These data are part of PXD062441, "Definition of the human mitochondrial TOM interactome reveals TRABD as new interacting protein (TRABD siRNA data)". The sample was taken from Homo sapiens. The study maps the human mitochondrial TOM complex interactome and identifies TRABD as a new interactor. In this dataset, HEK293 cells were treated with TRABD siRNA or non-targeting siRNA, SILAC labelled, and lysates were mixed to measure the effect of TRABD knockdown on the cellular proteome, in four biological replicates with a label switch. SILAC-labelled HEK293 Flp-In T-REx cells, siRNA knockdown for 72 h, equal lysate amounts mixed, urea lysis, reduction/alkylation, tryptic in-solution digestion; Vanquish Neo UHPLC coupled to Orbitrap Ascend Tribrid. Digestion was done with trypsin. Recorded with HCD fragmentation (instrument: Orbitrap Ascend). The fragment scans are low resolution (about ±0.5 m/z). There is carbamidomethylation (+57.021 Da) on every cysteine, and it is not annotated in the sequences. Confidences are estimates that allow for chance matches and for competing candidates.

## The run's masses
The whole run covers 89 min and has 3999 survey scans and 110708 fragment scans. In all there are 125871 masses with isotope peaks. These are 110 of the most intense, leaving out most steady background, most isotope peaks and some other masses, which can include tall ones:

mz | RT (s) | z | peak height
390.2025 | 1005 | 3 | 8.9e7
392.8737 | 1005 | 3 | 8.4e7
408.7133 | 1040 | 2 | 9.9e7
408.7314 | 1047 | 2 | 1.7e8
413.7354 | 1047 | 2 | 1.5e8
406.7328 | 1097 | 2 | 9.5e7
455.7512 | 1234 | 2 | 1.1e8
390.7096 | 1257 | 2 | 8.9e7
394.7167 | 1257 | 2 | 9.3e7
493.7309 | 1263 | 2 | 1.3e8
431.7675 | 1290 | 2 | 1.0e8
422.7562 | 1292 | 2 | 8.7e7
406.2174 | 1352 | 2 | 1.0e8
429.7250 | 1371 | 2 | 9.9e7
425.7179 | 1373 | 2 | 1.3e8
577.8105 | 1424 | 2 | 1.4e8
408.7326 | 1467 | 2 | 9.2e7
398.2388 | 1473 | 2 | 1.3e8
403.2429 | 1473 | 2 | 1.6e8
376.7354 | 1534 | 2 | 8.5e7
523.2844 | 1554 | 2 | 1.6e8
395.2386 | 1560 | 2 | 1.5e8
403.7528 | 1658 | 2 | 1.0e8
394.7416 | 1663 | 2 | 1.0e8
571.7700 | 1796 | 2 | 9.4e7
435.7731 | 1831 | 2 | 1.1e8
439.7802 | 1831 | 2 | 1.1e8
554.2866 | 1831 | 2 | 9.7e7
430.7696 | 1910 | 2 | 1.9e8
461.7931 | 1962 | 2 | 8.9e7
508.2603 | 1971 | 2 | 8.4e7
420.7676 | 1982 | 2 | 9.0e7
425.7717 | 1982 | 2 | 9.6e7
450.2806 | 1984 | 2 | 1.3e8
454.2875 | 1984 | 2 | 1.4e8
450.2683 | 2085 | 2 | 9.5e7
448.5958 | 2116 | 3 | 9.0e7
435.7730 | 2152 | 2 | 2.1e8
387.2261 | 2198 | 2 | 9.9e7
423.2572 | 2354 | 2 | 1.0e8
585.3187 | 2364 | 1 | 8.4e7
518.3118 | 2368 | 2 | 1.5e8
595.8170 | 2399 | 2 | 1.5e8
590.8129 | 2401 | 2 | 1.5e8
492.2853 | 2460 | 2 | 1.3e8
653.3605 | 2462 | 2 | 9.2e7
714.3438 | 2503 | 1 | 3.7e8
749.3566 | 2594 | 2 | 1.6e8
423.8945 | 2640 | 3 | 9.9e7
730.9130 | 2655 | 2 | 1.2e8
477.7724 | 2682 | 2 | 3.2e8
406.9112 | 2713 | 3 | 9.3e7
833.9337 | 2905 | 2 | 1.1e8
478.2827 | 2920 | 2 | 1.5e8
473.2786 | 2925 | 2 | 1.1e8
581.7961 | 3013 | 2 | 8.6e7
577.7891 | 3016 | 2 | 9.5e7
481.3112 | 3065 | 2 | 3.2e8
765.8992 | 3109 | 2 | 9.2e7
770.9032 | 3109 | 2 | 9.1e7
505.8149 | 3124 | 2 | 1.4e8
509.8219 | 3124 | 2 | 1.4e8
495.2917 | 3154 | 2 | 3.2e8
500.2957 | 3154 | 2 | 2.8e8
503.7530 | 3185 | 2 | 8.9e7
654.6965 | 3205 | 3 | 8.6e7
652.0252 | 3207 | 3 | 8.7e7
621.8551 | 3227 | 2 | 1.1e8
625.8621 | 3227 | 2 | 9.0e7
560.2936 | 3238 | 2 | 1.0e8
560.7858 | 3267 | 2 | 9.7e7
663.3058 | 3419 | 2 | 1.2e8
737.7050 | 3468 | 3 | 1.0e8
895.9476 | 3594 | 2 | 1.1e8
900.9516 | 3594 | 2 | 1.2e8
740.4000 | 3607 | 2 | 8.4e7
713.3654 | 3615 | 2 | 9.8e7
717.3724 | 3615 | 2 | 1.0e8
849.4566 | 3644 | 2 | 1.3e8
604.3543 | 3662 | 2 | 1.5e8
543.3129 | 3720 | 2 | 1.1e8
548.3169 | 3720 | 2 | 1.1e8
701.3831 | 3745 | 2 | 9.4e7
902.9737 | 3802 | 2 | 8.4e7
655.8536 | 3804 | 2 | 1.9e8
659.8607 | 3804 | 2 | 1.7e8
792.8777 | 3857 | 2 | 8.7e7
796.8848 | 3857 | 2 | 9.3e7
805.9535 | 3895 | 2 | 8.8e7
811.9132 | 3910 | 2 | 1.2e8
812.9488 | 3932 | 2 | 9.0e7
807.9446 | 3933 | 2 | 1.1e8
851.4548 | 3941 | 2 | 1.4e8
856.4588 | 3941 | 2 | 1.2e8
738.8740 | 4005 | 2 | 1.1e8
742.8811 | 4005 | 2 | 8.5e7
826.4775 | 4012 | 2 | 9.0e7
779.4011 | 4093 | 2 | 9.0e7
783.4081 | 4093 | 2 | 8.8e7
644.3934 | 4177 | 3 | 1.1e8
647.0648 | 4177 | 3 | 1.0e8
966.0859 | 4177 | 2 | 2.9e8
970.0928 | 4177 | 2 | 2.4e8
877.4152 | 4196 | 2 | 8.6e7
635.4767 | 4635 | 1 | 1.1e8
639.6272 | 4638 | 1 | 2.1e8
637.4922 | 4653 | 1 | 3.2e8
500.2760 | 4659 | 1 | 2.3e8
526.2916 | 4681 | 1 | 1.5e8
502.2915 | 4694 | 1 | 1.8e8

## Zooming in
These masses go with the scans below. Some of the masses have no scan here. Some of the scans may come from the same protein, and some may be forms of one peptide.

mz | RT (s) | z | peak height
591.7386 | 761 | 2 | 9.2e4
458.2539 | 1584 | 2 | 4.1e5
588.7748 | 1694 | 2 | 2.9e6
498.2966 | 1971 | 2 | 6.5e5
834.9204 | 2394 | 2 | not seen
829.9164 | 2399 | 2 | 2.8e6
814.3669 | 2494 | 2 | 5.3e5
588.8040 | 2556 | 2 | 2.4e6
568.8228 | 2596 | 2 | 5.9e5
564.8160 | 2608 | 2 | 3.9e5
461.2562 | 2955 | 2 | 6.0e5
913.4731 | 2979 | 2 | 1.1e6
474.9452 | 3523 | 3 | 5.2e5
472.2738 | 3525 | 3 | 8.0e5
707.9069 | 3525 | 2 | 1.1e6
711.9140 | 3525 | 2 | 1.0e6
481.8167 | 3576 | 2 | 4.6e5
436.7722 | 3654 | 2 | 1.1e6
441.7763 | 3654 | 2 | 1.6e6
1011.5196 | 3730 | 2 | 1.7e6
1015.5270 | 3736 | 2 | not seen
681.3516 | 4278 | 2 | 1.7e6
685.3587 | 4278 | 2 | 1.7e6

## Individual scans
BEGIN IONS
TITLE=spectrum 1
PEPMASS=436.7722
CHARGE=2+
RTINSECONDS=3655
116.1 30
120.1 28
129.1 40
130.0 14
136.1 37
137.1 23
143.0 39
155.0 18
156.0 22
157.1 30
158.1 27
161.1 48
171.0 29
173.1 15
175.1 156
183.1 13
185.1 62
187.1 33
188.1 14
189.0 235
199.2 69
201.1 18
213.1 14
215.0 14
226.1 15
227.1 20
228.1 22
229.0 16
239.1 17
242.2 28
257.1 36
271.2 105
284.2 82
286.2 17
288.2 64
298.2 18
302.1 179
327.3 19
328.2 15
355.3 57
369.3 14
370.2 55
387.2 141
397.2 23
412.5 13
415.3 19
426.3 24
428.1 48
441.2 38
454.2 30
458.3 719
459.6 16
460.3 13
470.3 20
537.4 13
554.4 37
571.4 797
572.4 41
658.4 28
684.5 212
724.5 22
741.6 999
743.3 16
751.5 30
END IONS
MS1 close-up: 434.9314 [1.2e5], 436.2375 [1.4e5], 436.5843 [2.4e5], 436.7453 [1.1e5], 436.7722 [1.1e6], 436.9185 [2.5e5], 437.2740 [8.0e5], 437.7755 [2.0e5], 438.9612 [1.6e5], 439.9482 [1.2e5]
Fragment ions:
ion	m/z
y1 +R	175.1
y2 +L	288.2
y3 +V	387.2
y4 +A	458.3
y5 +L	571.4
y6 +L	684.5
y7 +G	741.6
b2 +MG	189.0
b3 +L	302.1
y1-H2O	157.1
y2-NH3	271.2
y3-NH3	370.2
y4-NH3	441.2
y5-NH3	554.4
y7-NH3	724.5
b2-H2O	171.0
b3-H2O	284.2
b4-H2O	397.2
a2	161.1
y5 isotope	572.4
Interpretation: MGLLAVLR (99%)
Source protein: Phosphoacetylglucosamine mutase (PGM3, O95394)

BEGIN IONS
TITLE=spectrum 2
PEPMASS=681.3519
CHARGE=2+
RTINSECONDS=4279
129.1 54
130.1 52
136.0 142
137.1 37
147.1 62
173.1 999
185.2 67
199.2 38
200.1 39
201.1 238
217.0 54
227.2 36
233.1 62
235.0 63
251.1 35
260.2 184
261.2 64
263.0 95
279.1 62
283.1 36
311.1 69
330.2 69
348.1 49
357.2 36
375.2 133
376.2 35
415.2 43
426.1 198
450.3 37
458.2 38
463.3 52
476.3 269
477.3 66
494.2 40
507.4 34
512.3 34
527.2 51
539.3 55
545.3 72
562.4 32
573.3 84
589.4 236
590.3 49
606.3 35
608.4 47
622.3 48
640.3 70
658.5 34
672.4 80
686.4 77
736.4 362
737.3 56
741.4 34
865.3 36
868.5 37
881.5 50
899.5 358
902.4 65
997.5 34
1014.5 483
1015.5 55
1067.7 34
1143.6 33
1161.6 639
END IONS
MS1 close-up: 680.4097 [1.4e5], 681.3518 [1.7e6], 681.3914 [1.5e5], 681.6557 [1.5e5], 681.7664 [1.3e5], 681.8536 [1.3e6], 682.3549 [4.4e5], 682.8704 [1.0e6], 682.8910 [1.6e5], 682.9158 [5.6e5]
Fragment ions:
ion	m/z
y1 +K	147.1
y2 +L	260.2
y3 +D	375.2
y4 +T	476.3
y5 +L	589.4
y6 +F	736.4
y7 +Y	899.5
y7²⁺	450.3
y8 +D	1014.5
y9 +F	1161.6
b2 +SL	201.1
b3 +F	348.1
b4 +D	463.3
y1-H2O	129.1
y3-H2O	357.2
y4-H2O	458.2
y7-H2O	881.5
y8-NH3	997.5
y9-H2O	1143.6
b3-H2O	330.2
b7-H2O	868.5
a2	173.1
prec-H2O²⁺	672.4
imm. Y	136.0
y3 isotope	376.2
y4 isotope	477.3
y5 isotope	590.3
y6 isotope	737.3
y8 isotope	1015.5
Interpretation: SLFDYFLTDLK (99%)
Source protein: Fructose-2,6-bisphosphatase TIGAR (TIGAR, Q9NQ88)

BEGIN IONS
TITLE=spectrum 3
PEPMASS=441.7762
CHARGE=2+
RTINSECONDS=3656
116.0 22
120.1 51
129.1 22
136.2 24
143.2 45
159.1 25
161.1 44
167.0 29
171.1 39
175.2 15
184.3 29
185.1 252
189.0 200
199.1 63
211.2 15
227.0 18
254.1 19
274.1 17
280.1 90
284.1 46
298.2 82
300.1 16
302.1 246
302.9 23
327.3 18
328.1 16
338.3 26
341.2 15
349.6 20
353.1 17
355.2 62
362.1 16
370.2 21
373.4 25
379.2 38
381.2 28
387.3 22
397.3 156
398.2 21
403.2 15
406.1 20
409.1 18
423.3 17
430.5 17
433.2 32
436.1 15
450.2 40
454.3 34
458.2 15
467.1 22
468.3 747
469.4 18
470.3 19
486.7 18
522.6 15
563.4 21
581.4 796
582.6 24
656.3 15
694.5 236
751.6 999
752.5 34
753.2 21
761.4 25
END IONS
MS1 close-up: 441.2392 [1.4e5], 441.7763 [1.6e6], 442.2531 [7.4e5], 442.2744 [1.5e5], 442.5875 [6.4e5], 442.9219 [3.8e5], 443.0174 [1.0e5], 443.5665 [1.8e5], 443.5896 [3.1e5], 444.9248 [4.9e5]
Compared with scan 1, the neutral mass is about 10.01 Da heavier. The peaks in common include scan 1's b2 and b3. Shifted by that mass: that scan's y1 to 185.1, y2 to 298.2, y3 to 397.3, y4 to 468.3, y5 to 581.4.
Fragment ions:
ion	m/z
y1 +R[+10.0083]	185.1
y2 +L	298.2
y3 +V	397.3
y4 +A	468.3
y5 +L	581.4
y6 +L	694.5
y7 +G	751.6
b2 +MG	189.0
b3 +L	302.1
y1-H2O	167.0
y2-H2O	280.1
y3-H2O	379.2
y5-H2O	563.4
b2-H2O	171.1
b3-H2O	284.1
a2	161.1
a4	387.3
y3 isotope	398.2
y4 isotope	469.4
y5 isotope	582.6
y7 isotope	752.5
Interpretation: MGLLAVLR[+10.0083] (99%)
Source protein: Phosphoacetylglucosamine mutase (PGM3, O95394)

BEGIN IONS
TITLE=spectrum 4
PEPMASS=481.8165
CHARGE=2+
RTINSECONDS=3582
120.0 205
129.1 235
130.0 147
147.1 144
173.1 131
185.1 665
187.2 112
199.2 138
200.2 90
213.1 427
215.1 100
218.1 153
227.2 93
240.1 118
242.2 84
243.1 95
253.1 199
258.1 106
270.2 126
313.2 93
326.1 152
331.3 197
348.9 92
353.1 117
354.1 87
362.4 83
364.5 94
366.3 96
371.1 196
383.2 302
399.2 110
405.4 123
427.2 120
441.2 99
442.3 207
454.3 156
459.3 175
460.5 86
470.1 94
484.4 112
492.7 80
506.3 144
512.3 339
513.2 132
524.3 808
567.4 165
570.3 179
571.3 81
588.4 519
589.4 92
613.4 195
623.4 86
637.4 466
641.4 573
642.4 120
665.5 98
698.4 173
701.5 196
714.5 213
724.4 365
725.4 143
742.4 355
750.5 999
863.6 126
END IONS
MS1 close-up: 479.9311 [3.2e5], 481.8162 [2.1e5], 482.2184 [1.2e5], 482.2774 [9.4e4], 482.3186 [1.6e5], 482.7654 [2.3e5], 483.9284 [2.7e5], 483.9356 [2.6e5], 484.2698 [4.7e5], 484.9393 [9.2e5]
Fragment ions:
ion	m/z
y1 +R[+10.0083]	185.1
y3 +LE	427.2
y4 +P	524.3
y5 +L	637.4
y6 +L	750.5
y7 +L	863.6
b2 +VL	213.1
b3 +L	326.1
y4-H2O	506.3
Interpretation: VLLLPLER[+10.0083] (99%)
Source protein: E3 ubiquitin-protein ligase UBR5 (UBR5, O95071)

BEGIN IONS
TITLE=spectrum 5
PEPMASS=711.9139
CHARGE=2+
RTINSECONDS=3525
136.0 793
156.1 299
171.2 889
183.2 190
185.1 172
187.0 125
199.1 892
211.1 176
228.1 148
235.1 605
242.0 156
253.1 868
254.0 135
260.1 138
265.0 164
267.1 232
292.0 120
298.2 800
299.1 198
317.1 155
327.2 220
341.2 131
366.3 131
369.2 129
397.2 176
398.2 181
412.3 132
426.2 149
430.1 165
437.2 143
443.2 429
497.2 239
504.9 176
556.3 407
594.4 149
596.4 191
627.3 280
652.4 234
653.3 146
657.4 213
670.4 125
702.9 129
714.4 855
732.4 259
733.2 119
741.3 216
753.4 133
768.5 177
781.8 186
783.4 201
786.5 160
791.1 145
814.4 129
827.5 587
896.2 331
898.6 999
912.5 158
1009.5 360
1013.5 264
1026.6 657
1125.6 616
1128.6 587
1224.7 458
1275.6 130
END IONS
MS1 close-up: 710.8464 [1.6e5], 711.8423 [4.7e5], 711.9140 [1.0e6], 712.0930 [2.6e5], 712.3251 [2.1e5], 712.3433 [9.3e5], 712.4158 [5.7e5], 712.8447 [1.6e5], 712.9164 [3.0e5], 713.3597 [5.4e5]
Fragment ions:
ion	m/z
y3 +CQK[+8.0142]	443.2
y4 +L	556.3
y5 +A	627.3
y6 +S	714.4
y7 +I	827.5
y8 +A	898.6
y9 +Q	1026.6
y10 +V	1125.6
y11 +V	1224.7
b2 +VV	199.1
b3 +V	298.2
b4 +V	397.2
b6 +QA	596.4
y3-NH3	426.2
y9-NH3	1009.5
a2	171.2
a4	369.2
prec-H2O²⁺	702.9
Interpretation: VVVVQAISALCQK[+8.0142] (99%)
Source protein: Coatomer subunit gamma-1 (COPG1, Q9Y678) (or a close relative)

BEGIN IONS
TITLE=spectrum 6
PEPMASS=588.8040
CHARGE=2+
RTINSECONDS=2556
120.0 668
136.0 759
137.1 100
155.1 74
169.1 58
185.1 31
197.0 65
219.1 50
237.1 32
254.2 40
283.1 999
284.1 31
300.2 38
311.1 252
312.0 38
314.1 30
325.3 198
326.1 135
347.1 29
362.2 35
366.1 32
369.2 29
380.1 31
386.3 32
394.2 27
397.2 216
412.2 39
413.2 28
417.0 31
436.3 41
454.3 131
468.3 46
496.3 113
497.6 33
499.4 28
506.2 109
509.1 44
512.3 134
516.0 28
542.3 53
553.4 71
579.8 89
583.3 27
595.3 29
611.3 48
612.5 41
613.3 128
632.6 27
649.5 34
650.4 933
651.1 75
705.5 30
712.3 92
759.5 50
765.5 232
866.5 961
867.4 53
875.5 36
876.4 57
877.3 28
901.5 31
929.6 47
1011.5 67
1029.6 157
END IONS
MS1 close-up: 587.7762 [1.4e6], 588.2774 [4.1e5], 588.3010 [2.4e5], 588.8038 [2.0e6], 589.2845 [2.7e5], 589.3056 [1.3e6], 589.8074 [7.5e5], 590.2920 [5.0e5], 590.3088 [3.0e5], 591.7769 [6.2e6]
Fragment ions:
ion	m/z
y1 +K[+8.0142]	155.1
y2 +V	254.2
y3 +A	325.3
y4 +E	454.3
y5 +V	553.4
y6 +P	650.4
y7 +D	765.5
y8 +T	866.5
y9 +Y	1029.6
b2 +FY	311.1
b3 +T	412.2
y2-NH3	237.1
y4-H2O	436.3
y9-H2O	1011.5
b3-H2O	394.2
a2	283.1
prec-H2O²⁺	579.8
imm. Y	136.0
y8 isotope	867.4
Interpretation: FYTDPVEAVK[+8.0142] (99%)
Source protein: Succinyl-CoA:3-ketoacid coenzyme A transferase 1, mitochondrial (OXCT1, P55809)

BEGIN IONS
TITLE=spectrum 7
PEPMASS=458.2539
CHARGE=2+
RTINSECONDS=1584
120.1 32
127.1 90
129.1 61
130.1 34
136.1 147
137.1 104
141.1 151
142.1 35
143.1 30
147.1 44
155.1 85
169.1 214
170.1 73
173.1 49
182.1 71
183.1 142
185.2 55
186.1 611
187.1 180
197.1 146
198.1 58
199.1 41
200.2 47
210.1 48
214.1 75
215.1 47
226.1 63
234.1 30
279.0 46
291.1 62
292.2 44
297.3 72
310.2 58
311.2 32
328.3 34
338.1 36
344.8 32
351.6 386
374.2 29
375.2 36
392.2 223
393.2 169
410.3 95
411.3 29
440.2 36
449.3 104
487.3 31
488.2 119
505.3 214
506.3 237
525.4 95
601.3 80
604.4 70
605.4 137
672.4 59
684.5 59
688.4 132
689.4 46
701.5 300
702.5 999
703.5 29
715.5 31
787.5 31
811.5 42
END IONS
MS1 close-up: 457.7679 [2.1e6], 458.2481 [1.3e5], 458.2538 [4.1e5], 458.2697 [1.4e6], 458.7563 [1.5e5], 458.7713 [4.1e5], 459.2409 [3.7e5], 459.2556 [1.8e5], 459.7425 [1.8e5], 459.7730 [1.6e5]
Fragment ions:
ion	m/z
y1 +K[+8.0142]	155.1
y3 +AA	297.3
y4 +I	410.3
y5 +D	525.4
y6 +Y	688.4
y7 +V	787.5
b4	506.3
b2-H2O	210.1
b3-NH3	374.2
b4-H2O	488.2
b5-H2O	601.3
b6-H2O	672.4
a2	200.2
prec-H2O²⁺	449.3
imm. Y	136.1
y4 isotope	411.3
y6 isotope	689.4
Interpretation: QVYDIAAK[+8.0142] (99%)
Source protein: Alkyldihydroxyacetonephosphate synthase, peroxisomal (AGPS, O00116)

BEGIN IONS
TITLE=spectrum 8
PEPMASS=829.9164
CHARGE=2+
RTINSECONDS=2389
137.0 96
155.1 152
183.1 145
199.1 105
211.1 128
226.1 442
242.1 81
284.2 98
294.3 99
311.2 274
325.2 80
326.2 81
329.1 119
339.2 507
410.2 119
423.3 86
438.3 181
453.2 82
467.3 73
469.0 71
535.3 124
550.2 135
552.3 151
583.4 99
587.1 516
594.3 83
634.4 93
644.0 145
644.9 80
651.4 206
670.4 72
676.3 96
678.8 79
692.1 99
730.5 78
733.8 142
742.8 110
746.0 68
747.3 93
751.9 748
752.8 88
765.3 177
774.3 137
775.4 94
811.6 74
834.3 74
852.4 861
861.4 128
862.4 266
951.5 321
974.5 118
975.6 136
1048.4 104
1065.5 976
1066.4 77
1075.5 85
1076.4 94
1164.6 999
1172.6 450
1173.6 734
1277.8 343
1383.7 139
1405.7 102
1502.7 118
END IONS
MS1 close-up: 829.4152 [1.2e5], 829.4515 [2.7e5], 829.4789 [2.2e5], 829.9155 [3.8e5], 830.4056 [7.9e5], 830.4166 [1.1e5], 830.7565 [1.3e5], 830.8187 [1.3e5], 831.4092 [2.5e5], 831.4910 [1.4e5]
Fragment ions:
ion	m/z
y4	550.2
y6 +SQ	765.3
y7 +S	852.4
y8 +V	951.5
y9 +N	1065.5
y10 +V	1164.6
y11 +I	1277.8
y13 +GA	1405.7
y14 +P	1502.7
y14²⁺	751.9
b4	311.2
b7 +AIV	594.3
y6-H2O	747.3
y7-H2O	834.3
y9-NH3	1048.4
a3	226.1
a6	467.3
y9 isotope	1066.4
Interpretation: GVPGAIVNVSSQCSQR (99%)
Source protein: L-xylulose reductase (DCXR, Q7Z4W1)

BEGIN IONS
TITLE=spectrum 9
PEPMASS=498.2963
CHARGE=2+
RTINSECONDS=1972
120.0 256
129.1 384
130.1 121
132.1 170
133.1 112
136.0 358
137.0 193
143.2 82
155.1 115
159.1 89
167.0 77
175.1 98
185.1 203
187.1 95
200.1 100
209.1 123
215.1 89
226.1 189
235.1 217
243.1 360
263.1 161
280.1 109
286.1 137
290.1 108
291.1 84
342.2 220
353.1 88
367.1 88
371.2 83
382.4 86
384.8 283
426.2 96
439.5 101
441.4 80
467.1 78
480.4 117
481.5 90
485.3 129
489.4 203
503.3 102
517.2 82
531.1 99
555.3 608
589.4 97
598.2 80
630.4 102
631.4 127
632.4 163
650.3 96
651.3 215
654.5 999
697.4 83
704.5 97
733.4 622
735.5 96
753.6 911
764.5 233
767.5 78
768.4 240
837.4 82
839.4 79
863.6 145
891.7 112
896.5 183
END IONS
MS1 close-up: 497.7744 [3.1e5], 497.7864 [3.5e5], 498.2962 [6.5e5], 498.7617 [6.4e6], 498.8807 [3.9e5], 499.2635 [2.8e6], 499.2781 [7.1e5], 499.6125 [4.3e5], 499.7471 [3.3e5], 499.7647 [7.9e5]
Fragment ions:
ion	m/z
y1 +R[+10.0083]	185.1
y2 +T	286.1
y5 +GLV	555.3
y6 +V	654.5
y7 +V	753.6
b2 +NQ	243.1
b3 +V	342.2
y1-H2O	167.0
b2-NH3	226.1
a2	215.1
b4 or y8²⁺	441.4
b5-H2O or y4-H2O	480.4
prec-H2O²⁺	489.4
Interpretation: NQVVGLVTR[+10.0083] (99%)
Source protein: H(+)/Cl(-) exchange transporter 7 (CLCN7, P51798)

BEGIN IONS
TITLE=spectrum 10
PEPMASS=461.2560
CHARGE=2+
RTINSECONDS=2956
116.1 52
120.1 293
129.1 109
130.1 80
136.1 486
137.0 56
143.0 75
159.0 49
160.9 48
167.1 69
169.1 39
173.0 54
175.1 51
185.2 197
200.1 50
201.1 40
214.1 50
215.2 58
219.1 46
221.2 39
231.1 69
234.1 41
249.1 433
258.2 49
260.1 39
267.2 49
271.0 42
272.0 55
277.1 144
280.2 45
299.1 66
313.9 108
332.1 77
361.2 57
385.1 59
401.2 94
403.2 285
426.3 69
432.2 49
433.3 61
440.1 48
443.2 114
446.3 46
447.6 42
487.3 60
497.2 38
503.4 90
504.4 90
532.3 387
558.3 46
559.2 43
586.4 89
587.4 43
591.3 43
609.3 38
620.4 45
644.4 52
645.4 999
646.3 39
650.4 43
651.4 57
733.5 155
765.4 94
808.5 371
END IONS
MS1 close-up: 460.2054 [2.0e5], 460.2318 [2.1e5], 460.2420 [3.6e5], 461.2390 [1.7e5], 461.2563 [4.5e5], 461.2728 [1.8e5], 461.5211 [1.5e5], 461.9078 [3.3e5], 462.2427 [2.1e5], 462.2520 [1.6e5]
Fragment ions:
ion	m/z
y1 +R[+10.0083]	185.2
y2 +F	332.1
y3 +A	403.2
y4 +E	532.3
y5 +L	645.4
y6 +Y	808.5
b2 +LY	277.1
y1-H2O	167.1
a2	249.1
imm. F	120.1
imm. Y	136.1
y5 isotope	646.3
Interpretation: LYLEAFR[+10.0083] (99%)
Source protein: Golgi-specific brefeldin A-resistance guanine nucleotide exchange factor 1 (GBF1, Q92538)

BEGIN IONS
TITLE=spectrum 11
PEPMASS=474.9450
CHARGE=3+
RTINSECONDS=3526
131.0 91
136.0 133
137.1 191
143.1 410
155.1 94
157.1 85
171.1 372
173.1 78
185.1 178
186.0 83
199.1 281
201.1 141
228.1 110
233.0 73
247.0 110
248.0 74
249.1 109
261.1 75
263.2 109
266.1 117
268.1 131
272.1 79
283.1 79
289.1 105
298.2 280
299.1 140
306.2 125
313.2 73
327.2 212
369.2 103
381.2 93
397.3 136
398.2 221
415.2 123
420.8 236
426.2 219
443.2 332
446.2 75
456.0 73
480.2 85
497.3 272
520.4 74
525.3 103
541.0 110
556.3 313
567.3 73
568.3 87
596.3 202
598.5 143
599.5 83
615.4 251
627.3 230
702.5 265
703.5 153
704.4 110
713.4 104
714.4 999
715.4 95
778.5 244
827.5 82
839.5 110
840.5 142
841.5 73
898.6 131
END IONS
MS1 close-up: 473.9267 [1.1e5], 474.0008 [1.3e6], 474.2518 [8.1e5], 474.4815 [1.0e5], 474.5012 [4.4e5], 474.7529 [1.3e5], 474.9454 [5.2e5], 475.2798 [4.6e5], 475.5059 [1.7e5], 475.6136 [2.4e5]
Same neutral mass as scan 5, at another charge and at about the same time. Shared peaks include that scan's b4, b6, y3, y4, y5, y6, y7 and y8.
Fragment ions:
ion	m/z
y1 +K[+8.0142]	155.1
y2 +Q	283.1
y3 +C	443.2
y4 +L	556.3
y5 +A	627.3
y6 +S	714.4
y7 +I	827.5
y8 +A	898.6
b2 +VV	199.1
b3 +V	298.2
b4 +V	397.3
b5 +Q	525.3
b6 +A	596.3
y1-H2O	137.1
y3-NH3	426.2
b8-H2O	778.5
a2	171.1
a5	497.3
y6 isotope	715.4
Interpretation: VVVVQAISALCQK[+8.0142] (99%)
Source protein: Coatomer subunit gamma-1 (COPG1, Q9Y678) (or a close relative)

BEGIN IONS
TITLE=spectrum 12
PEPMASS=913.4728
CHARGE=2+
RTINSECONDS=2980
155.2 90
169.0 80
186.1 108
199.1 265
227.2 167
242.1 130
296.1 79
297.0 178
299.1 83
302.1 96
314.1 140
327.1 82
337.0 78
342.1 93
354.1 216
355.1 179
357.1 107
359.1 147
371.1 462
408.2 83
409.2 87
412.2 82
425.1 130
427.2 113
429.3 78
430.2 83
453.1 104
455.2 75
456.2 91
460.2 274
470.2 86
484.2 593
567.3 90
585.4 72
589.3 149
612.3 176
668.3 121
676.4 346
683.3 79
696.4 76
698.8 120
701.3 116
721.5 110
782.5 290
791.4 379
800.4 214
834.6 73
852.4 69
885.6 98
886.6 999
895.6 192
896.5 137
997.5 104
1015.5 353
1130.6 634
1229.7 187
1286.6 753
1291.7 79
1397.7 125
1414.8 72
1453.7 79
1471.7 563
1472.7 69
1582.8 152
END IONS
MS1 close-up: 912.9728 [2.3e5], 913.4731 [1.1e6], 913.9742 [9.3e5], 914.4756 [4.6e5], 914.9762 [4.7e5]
Fragment ions:
ion	m/z
y1 +K[+8.0142]	155.2
y2 +F	302.1
y3 +G	359.1
y4 +T	460.2
y5 +E	589.3
y6 +S	676.4
y8 +PL	886.6
y9 +E	1015.5
y10 +D	1130.6
y11 +V	1229.7
y12 +G	1286.6
y13 +Q	1414.8
y14 +G	1471.7
y15²⁺ +Q	800.4
b2 +II	227.2
b4 +QG	412.2
b7 +QGV	696.4
y3-NH3	342.1
y9-H2O	997.5
y13-NH3	1397.7
y14-H2O	1453.7
y15-NH3	1582.8
y15-H2O²⁺	791.4
a2	199.1
a3	327.1
y14 isotope	1472.7
Interpretation: IIQGQGVDEPLSETGFK[+8.0142] (99%)
Source protein: Fructose-2,6-bisphosphatase TIGAR (TIGAR, Q9NQ88)

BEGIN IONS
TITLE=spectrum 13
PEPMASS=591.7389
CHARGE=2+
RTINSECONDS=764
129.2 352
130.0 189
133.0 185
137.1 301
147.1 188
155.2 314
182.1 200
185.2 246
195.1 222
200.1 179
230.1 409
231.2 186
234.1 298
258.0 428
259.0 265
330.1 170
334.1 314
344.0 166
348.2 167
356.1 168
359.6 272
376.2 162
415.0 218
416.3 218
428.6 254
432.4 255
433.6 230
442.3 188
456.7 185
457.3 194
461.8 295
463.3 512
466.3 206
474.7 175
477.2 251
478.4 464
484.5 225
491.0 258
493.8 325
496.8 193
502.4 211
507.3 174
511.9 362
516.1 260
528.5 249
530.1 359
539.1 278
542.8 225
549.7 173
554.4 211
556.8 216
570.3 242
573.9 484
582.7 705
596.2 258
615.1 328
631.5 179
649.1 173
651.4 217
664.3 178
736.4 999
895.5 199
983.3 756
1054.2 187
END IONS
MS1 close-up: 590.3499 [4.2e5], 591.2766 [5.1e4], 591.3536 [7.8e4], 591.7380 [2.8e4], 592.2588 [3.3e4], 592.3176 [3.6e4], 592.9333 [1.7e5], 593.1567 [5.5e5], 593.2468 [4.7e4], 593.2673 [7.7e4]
Fragment ions:
ion	m/z
y1 +R[+10.0083]	185.2
y2 +Y	348.2
y3 +E	477.2
y5 +GD	649.1
y6 +S	736.4
y8 +SC	983.3
b2 +QA	200.1
y2-H2O	330.1
b2-H2O	182.1
b5-H2O	516.1
prec-H2O²⁺	582.7
Interpretation: QASCSGDEYR[+10.0083] (99%)
Source protein: Phosphoacetylglucosamine mutase (PGM3, O95394)

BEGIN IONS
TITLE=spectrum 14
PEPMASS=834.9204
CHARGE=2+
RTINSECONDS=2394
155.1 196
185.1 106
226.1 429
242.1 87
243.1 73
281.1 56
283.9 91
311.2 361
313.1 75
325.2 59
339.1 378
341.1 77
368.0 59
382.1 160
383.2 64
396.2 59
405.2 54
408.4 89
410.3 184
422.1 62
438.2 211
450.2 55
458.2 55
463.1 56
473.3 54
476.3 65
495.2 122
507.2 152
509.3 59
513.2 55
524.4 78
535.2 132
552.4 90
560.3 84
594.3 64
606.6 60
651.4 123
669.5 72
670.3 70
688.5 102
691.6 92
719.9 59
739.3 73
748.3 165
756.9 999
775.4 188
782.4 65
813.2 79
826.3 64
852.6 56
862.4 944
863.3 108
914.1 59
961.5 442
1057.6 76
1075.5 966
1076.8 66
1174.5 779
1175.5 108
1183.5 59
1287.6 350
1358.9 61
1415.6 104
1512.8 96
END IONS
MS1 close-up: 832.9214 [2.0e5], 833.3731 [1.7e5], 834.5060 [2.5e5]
Compared with scan 8, this peptide measures about 10.01 Da heavier. Shared peaks include that scan's b4 and b7. Shifted by that mass: that scan's y4 to 560.3, y6 to 775.4, y7 to 862.4, y8 to 961.5, y9 to 1075.5.
Fragment ions:
ion	m/z
y1 +R[+10.0083]	185.1
y2 +Q	313.1
y4 +CS	560.3
y5 +Q	688.5
y6 +S	775.4
y7 +S	862.4
y8 +V	961.5
y9 +N	1075.5
y10 +V	1174.5
y11 +I	1287.6
y13 +GA	1415.6
y14 +P	1512.8
y14²⁺	756.9
b4	311.2
b5 +A	382.1
b6 +I	495.2
b7 +V	594.3
y9-H2O	1057.6
a3	226.1
y7 isotope	863.3
y10 isotope	1175.5
Interpretation: GVPGAIVNVSSQCSQR[+10.0083] (99%)
Source protein: L-xylulose reductase (DCXR, Q7Z4W1)

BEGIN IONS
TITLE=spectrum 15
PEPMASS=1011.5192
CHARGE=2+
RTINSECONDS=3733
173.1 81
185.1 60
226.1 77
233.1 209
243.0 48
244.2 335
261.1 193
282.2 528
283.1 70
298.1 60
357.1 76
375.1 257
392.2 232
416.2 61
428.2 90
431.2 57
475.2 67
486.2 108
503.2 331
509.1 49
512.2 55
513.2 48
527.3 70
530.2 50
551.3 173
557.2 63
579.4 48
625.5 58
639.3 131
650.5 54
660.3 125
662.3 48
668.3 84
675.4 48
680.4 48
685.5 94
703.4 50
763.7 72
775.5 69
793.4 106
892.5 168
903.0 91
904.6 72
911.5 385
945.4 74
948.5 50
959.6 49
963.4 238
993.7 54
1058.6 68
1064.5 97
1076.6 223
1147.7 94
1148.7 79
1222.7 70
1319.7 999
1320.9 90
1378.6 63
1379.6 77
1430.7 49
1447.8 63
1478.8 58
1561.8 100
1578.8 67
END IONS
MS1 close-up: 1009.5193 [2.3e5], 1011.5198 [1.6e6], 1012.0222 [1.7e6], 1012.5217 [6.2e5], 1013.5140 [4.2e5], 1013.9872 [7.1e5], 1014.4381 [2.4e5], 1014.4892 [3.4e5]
Fragment ions:
ion	m/z
y2 +PK	244.2
y3 +L	357.1
y4 +A	428.2
y5 +V	527.3
y8 +YTL	904.6
y9 +C	1064.5
y11 +GT	1222.7
y12 +P	1319.7
y12²⁺	660.3
y13 +Q	1447.8
y14 +N	1561.8
y16²⁺ +PY	911.5
b3 +SLP	298.1
b6 +YNQ	703.4
y2-H2O	226.1
y10-H2O	1147.7
y13-NH3	1430.7
b5-H2O	557.2
b13-NH3	1478.8
a2	173.1
a6	675.4
y12 isotope	1320.9
Interpretation: SLPYNQPGTCYTLVALPK (99%)
Source protein: Coatomer subunit gamma-1 (COPG1, Q9Y678)

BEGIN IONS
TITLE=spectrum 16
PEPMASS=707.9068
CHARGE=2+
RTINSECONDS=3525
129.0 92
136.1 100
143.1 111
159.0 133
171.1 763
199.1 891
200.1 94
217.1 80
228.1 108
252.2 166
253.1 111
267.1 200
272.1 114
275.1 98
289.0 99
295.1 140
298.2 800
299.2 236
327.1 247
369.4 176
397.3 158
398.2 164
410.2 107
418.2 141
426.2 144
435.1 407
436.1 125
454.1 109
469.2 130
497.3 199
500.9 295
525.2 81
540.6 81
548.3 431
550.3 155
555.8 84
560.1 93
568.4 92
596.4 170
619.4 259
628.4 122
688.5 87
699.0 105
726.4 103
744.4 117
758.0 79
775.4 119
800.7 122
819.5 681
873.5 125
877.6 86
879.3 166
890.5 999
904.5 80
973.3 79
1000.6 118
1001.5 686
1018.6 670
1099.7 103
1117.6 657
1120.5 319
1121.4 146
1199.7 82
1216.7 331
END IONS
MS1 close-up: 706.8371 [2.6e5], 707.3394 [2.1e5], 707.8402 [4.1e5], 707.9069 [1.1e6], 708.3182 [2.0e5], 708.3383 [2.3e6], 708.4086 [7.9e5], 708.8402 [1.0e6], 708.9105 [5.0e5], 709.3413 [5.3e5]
Compared with scan 11, the neutral mass is about 8.01 Da lighter. Recurring here: that scan's b2, b3, b4, b5 and b6. Shifted by that mass: that scan's y2 to 275.1, y3 to 435.1, y4 to 548.3, y5 to 619.4, y7 to 819.5.
Fragment ions:
ion	m/z
y2 +QK	275.1
y3 +C	435.1
y4 +L	548.3
y5 +A	619.4
y7 +IS	819.5
y8 +A	890.5
y9 +Q	1018.6
y10 +V	1117.6
y11 +V	1216.7
b2 +VV	199.1
b3 +V	298.2
b4 +V	397.3
b5 +Q	525.2
b6 +A	596.4
y3-NH3	418.2
y8-NH3	873.5
y9-H2O	1000.6
y9-NH3	1001.5
y11-NH3	1199.7
a2	171.1
a5	497.3
a6	568.4
prec-H2O²⁺	699.0
y3 isotope	436.1
Interpretation: VVVVQAISALCQK (99%)
Source protein: Coatomer subunit gamma-1 (COPG1, Q9Y678) (or a close relative)

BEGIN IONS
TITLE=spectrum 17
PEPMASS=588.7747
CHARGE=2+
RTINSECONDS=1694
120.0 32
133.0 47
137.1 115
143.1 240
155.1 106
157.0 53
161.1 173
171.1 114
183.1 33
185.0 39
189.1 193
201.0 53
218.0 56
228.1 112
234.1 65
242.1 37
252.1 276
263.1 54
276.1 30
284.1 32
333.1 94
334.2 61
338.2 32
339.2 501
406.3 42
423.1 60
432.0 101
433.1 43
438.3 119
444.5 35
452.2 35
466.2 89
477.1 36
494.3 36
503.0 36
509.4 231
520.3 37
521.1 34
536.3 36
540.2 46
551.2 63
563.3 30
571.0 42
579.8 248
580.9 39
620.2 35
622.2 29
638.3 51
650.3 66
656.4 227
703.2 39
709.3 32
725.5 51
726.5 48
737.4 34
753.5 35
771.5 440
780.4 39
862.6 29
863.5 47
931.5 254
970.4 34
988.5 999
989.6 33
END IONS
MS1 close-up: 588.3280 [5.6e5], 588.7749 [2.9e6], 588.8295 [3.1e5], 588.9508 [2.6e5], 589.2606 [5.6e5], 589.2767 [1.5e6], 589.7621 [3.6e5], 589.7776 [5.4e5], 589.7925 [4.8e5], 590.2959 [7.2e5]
Fragment ions:
ion	m/z
y1 +K[+8.0142]	155.1
y2 +P	252.1
y3 +S	339.2
y4 +V	438.3
y5 +A	509.4
y6 +F	656.4
y7 +D	771.5
y8 +C	931.5
y8²⁺	466.2
y9 +G	988.5
b2 +ST	189.1
b5 +GCD	521.1
y1-H2O	137.1
y2-H2O	234.1
y6-H2O	638.3
y7-H2O	753.5
y9-H2O	970.4
b2-H2O	171.1
b3-H2O	228.1
b6-H2O	650.3
a2	161.1
a3	218.0
prec-H2O²⁺	579.8
imm. F	120.0
y9 isotope	989.6
Interpretation: STGCDFAVSPK[+8.0142] (99%)
Source protein: Succinyl-CoA:3-ketoacid coenzyme A transferase 1, mitochondrial (OXCT1, P55809)

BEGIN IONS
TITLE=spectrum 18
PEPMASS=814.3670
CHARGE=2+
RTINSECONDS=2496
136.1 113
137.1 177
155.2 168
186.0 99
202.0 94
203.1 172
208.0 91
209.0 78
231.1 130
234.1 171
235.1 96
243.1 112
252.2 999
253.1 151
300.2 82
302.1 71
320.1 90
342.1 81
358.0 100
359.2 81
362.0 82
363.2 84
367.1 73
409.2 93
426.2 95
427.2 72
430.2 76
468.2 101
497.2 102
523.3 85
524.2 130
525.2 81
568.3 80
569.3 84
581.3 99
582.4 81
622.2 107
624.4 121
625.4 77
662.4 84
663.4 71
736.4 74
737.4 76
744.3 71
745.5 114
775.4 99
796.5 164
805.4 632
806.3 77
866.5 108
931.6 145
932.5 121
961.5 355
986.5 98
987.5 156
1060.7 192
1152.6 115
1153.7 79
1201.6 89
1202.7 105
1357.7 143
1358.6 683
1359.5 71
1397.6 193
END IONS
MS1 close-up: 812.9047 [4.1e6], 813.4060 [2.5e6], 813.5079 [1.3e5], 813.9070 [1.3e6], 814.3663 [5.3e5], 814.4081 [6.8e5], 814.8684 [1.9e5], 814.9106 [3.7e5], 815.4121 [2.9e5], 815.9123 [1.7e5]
Fragment ions:
ion	m/z
y6	775.4
y8 +GE	961.5
y9 +V	1060.7
y12 +SSY	1397.6
b2 +MV	231.1
b5 +SSY	568.3
b3-H2O	300.2
a2	203.1
prec-H2O²⁺	805.4
imm. Y	136.1
Interpretation: MVSSYVGENAEFER[+10.0083] (65%)
Source protein: Succinyl-CoA:3-ketoacid coenzyme A transferase 1, mitochondrial (OXCT1, P55809), if the peptide is right

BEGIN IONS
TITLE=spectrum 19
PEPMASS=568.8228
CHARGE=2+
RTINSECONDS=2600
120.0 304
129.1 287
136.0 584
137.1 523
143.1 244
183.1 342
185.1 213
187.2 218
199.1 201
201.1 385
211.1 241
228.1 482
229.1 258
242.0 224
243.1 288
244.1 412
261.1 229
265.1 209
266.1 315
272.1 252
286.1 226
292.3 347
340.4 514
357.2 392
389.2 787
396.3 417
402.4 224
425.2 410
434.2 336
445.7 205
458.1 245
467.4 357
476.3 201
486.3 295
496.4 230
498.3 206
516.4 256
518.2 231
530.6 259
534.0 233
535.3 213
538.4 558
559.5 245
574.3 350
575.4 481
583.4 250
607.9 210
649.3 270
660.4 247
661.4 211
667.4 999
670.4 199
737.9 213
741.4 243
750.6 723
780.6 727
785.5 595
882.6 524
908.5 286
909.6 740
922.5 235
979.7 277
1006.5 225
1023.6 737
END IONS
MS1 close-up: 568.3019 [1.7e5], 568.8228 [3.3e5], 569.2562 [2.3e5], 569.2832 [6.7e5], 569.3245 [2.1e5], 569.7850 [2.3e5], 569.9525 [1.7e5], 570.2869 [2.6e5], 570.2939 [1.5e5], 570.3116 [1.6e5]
Fragment ions:
ion	m/z
y3 +LQK[+8.0142]	396.3
y4 +A	467.4
y5 +A	538.4
y6 +E	667.4
y7 +L	780.6
y8 +E	909.6
y9 +N	1023.6
b2 +IN	228.1
b3 +E	357.2
b6 +LEA	670.4
b7 +A	741.4
b2-NH3	211.1
Interpretation: INELEAALQK[+8.0142] (99%)
Source protein: Protein Hook homolog 1 (HOOK1, Q9UJC3)

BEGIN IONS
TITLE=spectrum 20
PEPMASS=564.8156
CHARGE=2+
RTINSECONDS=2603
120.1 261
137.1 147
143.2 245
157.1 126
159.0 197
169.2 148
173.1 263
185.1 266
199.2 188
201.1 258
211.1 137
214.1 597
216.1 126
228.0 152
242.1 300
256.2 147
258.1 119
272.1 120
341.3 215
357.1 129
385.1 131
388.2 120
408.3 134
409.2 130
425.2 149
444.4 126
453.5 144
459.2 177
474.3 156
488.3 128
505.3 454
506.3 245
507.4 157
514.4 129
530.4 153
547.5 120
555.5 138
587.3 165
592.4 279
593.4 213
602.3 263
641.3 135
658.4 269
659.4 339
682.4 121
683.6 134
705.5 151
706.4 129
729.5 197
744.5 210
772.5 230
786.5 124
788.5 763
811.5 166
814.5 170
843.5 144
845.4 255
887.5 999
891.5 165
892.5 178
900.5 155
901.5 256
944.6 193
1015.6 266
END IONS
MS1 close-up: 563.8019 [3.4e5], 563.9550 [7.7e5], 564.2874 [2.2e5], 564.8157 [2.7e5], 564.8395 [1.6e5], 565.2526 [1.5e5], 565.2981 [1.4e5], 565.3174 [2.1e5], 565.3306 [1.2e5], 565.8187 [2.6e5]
Against scan 19, the neutral mass is about 8.01 Da lighter. Recurring here: that scan's b2 and b3. Shifted by that mass: that scan's y3 to 388.2, y4 to 459.2, y5 to 530.4, y6 to 659.4, y7 to 772.5.
Fragment ions:
ion	m/z
y3 +LQK	388.2
y4 +A	459.2
y5 +A	530.4
y6 +E	659.4
y7 +L	772.5
y8 +E	901.5
y9 +N	1015.6
b2 +IN	228.0
b3 +E	357.1
b2-NH3	211.1
Interpretation: INELEAALQK (90%)
Source protein: Protein Hook homolog 1 (HOOK1, Q9UJC3)

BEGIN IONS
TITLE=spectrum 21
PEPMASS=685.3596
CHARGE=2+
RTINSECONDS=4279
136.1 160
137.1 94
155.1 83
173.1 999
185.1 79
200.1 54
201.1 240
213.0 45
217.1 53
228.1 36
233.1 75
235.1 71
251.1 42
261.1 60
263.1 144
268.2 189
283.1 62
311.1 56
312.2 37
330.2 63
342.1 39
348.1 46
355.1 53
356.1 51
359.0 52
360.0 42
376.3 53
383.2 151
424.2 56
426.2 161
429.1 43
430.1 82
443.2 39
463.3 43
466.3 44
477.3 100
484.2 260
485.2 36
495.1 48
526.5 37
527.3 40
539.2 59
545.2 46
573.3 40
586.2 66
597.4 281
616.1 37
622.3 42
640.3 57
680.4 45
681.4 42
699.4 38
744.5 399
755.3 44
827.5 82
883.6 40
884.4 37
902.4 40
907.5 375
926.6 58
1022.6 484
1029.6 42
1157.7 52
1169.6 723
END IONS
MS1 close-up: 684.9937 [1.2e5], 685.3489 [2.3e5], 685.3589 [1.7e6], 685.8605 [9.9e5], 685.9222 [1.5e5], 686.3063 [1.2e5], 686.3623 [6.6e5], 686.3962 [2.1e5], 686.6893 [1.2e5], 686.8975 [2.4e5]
Compared with scan 2, this peptide measures about 8.02 Da heavier. Shared peaks include that scan's b2, b3 and b4. Shifted by that mass: scan 2's y1 to 155.1, y2 to 268.2, y3 to 383.2, y4 to 484.2, y5 to 597.4.
Fragment ions:
ion	m/z
y1 +K[+8.0142]	155.1
y2 +L	268.2
y3 +D	383.2
y4 +T	484.2
y5 +L	597.4
y6 +F	744.5
y7 +Y	907.5
y8 +D	1022.6
y9 +F	1169.6
b2 +SL	201.1
b3 +F	348.1
b4 +D	463.3
y2-NH3	251.1
y4-H2O	466.3
b3-H2O	330.2
b6-H2O	755.3
a2	173.1
imm. Y	136.1
y4 isotope	485.2
Interpretation: SLFDYFLTDLK[+8.0142] (99%)
Source protein: Fructose-2,6-bisphosphatase TIGAR (TIGAR, Q9NQ88)

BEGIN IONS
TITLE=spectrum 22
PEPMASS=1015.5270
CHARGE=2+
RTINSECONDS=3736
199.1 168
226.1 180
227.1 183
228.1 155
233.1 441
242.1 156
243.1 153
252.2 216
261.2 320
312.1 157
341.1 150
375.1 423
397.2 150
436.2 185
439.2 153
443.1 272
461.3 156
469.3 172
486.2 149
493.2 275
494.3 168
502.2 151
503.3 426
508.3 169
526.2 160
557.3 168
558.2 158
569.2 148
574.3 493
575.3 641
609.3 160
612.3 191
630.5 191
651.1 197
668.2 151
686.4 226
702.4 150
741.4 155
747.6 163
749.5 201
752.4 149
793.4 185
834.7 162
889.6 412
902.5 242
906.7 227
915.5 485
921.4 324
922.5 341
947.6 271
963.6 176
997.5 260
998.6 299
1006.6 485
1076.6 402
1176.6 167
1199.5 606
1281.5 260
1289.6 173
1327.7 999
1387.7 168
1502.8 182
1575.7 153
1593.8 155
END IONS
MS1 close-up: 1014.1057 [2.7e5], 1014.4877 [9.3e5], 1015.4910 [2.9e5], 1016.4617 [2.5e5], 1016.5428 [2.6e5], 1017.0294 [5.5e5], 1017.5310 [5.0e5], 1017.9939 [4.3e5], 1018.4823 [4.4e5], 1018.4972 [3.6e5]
Against scan 15, this peptide measures about 8.02 Da heavier. Shifted by that mass, divided by the ion's charge: that scan's y2 to 252.2, y4 to 436.2, y12 to 1327.7, y16²⁺ to 915.5.
Fragment ions:
ion	m/z
y2 +PK[+8.0142]	252.2
y4 +AL	436.2
y7 +TLV	749.5
y12	1327.7
y16²⁺	915.5
b4	461.3
b5 +N	575.3
b11	1281.5
y6-H2O	630.5
b5-H2O	557.3
b6-NH3	686.4
prec-H2O²⁺	1006.6
Interpretation: SLPYNQPGTCYTLVALPK[+8.0142] (75%)
Source protein: Coatomer subunit gamma-1 (COPG1, Q9Y678), if the peptide is right

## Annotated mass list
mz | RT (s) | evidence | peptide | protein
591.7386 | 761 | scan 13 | QASCSGDEYR[+10.0083] | PGM3
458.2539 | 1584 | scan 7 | QVYDIAAK[+8.0142] | AGPS
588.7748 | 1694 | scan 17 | STGCDFAVSPK[+8.0142] | OXCT1
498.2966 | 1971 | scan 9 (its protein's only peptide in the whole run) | NQVVGLVTR[+10.0083] | CLCN7 (rests on one peptide)
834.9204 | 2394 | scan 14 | GVPGAIVNVSSQCSQR[+10.0083] | DCXR
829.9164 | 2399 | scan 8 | GVPGAIVNVSSQCSQR | DCXR
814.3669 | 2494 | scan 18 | MVSSYVGENAEFER[+10.0083] (uncertain) | OXCT1, if the peptide is right
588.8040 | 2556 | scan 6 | FYTDPVEAVK[+8.0142] | OXCT1
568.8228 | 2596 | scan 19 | INELEAALQK[+8.0142] | HOOK1
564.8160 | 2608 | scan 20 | INELEAALQK | HOOK1
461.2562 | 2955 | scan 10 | LYLEAFR[+10.0083] | GBF1
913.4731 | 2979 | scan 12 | IIQGQGVDEPLSETGFK[+8.0142] | TIGAR
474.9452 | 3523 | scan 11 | VVVVQAISALCQK[+8.0142] | COPG1 (or a close relative)
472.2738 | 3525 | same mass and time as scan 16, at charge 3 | VVVVQAISALCQK | COPG1 (or a close relative)
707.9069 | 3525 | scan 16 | VVVVQAISALCQK | COPG1 (or a close relative)
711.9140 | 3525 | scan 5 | VVVVQAISALCQK[+8.0142] | COPG1 (or a close relative)
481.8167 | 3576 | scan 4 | VLLLPLER[+10.0083] | UBR5
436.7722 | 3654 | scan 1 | MGLLAVLR | PGM3
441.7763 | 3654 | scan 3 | MGLLAVLR[+10.0083] | PGM3
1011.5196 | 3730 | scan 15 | SLPYNQPGTCYTLVALPK | COPG1
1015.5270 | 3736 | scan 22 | SLPYNQPGTCYTLVALPK[+8.0142] (uncertain) | COPG1, if the peptide is right
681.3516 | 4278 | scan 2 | SLFDYFLTDLK | TIGAR
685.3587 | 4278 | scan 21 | SLFDYFLTDLK[+8.0142] | TIGAR

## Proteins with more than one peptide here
- Scans 1, 3 and 13: 2 peptides of Phosphoacetylglucosamine mutase (PGM3, O95394). These scans cover residues 42-49 and 197-206 of its 542 residues.
- Scans 2, 12 and 21: 2 peptides of Fructose-2,6-bisphosphatase TIGAR (TIGAR, Q9NQ88). These scans cover residues 21-37 and 204-214 of its 270 residues.
- Scans 5, 11, 15 and 16: 2 peptides of Coatomer subunit gamma-1 (COPG1, Q9Y678). These scans cover residues 377-389 and 697-714 of its 874 residues. 1 of the peptides could also come from a close relative. Scan 22 may belong here too.
- Scans 6 and 17: 2 peptides of Succinyl-CoA:3-ketoacid coenzyme A transferase 1, mitochondrial (OXCT1, P55809). These scans cover residues 42-51 and 501-511 of its 520 residues. Scan 18 may belong here too.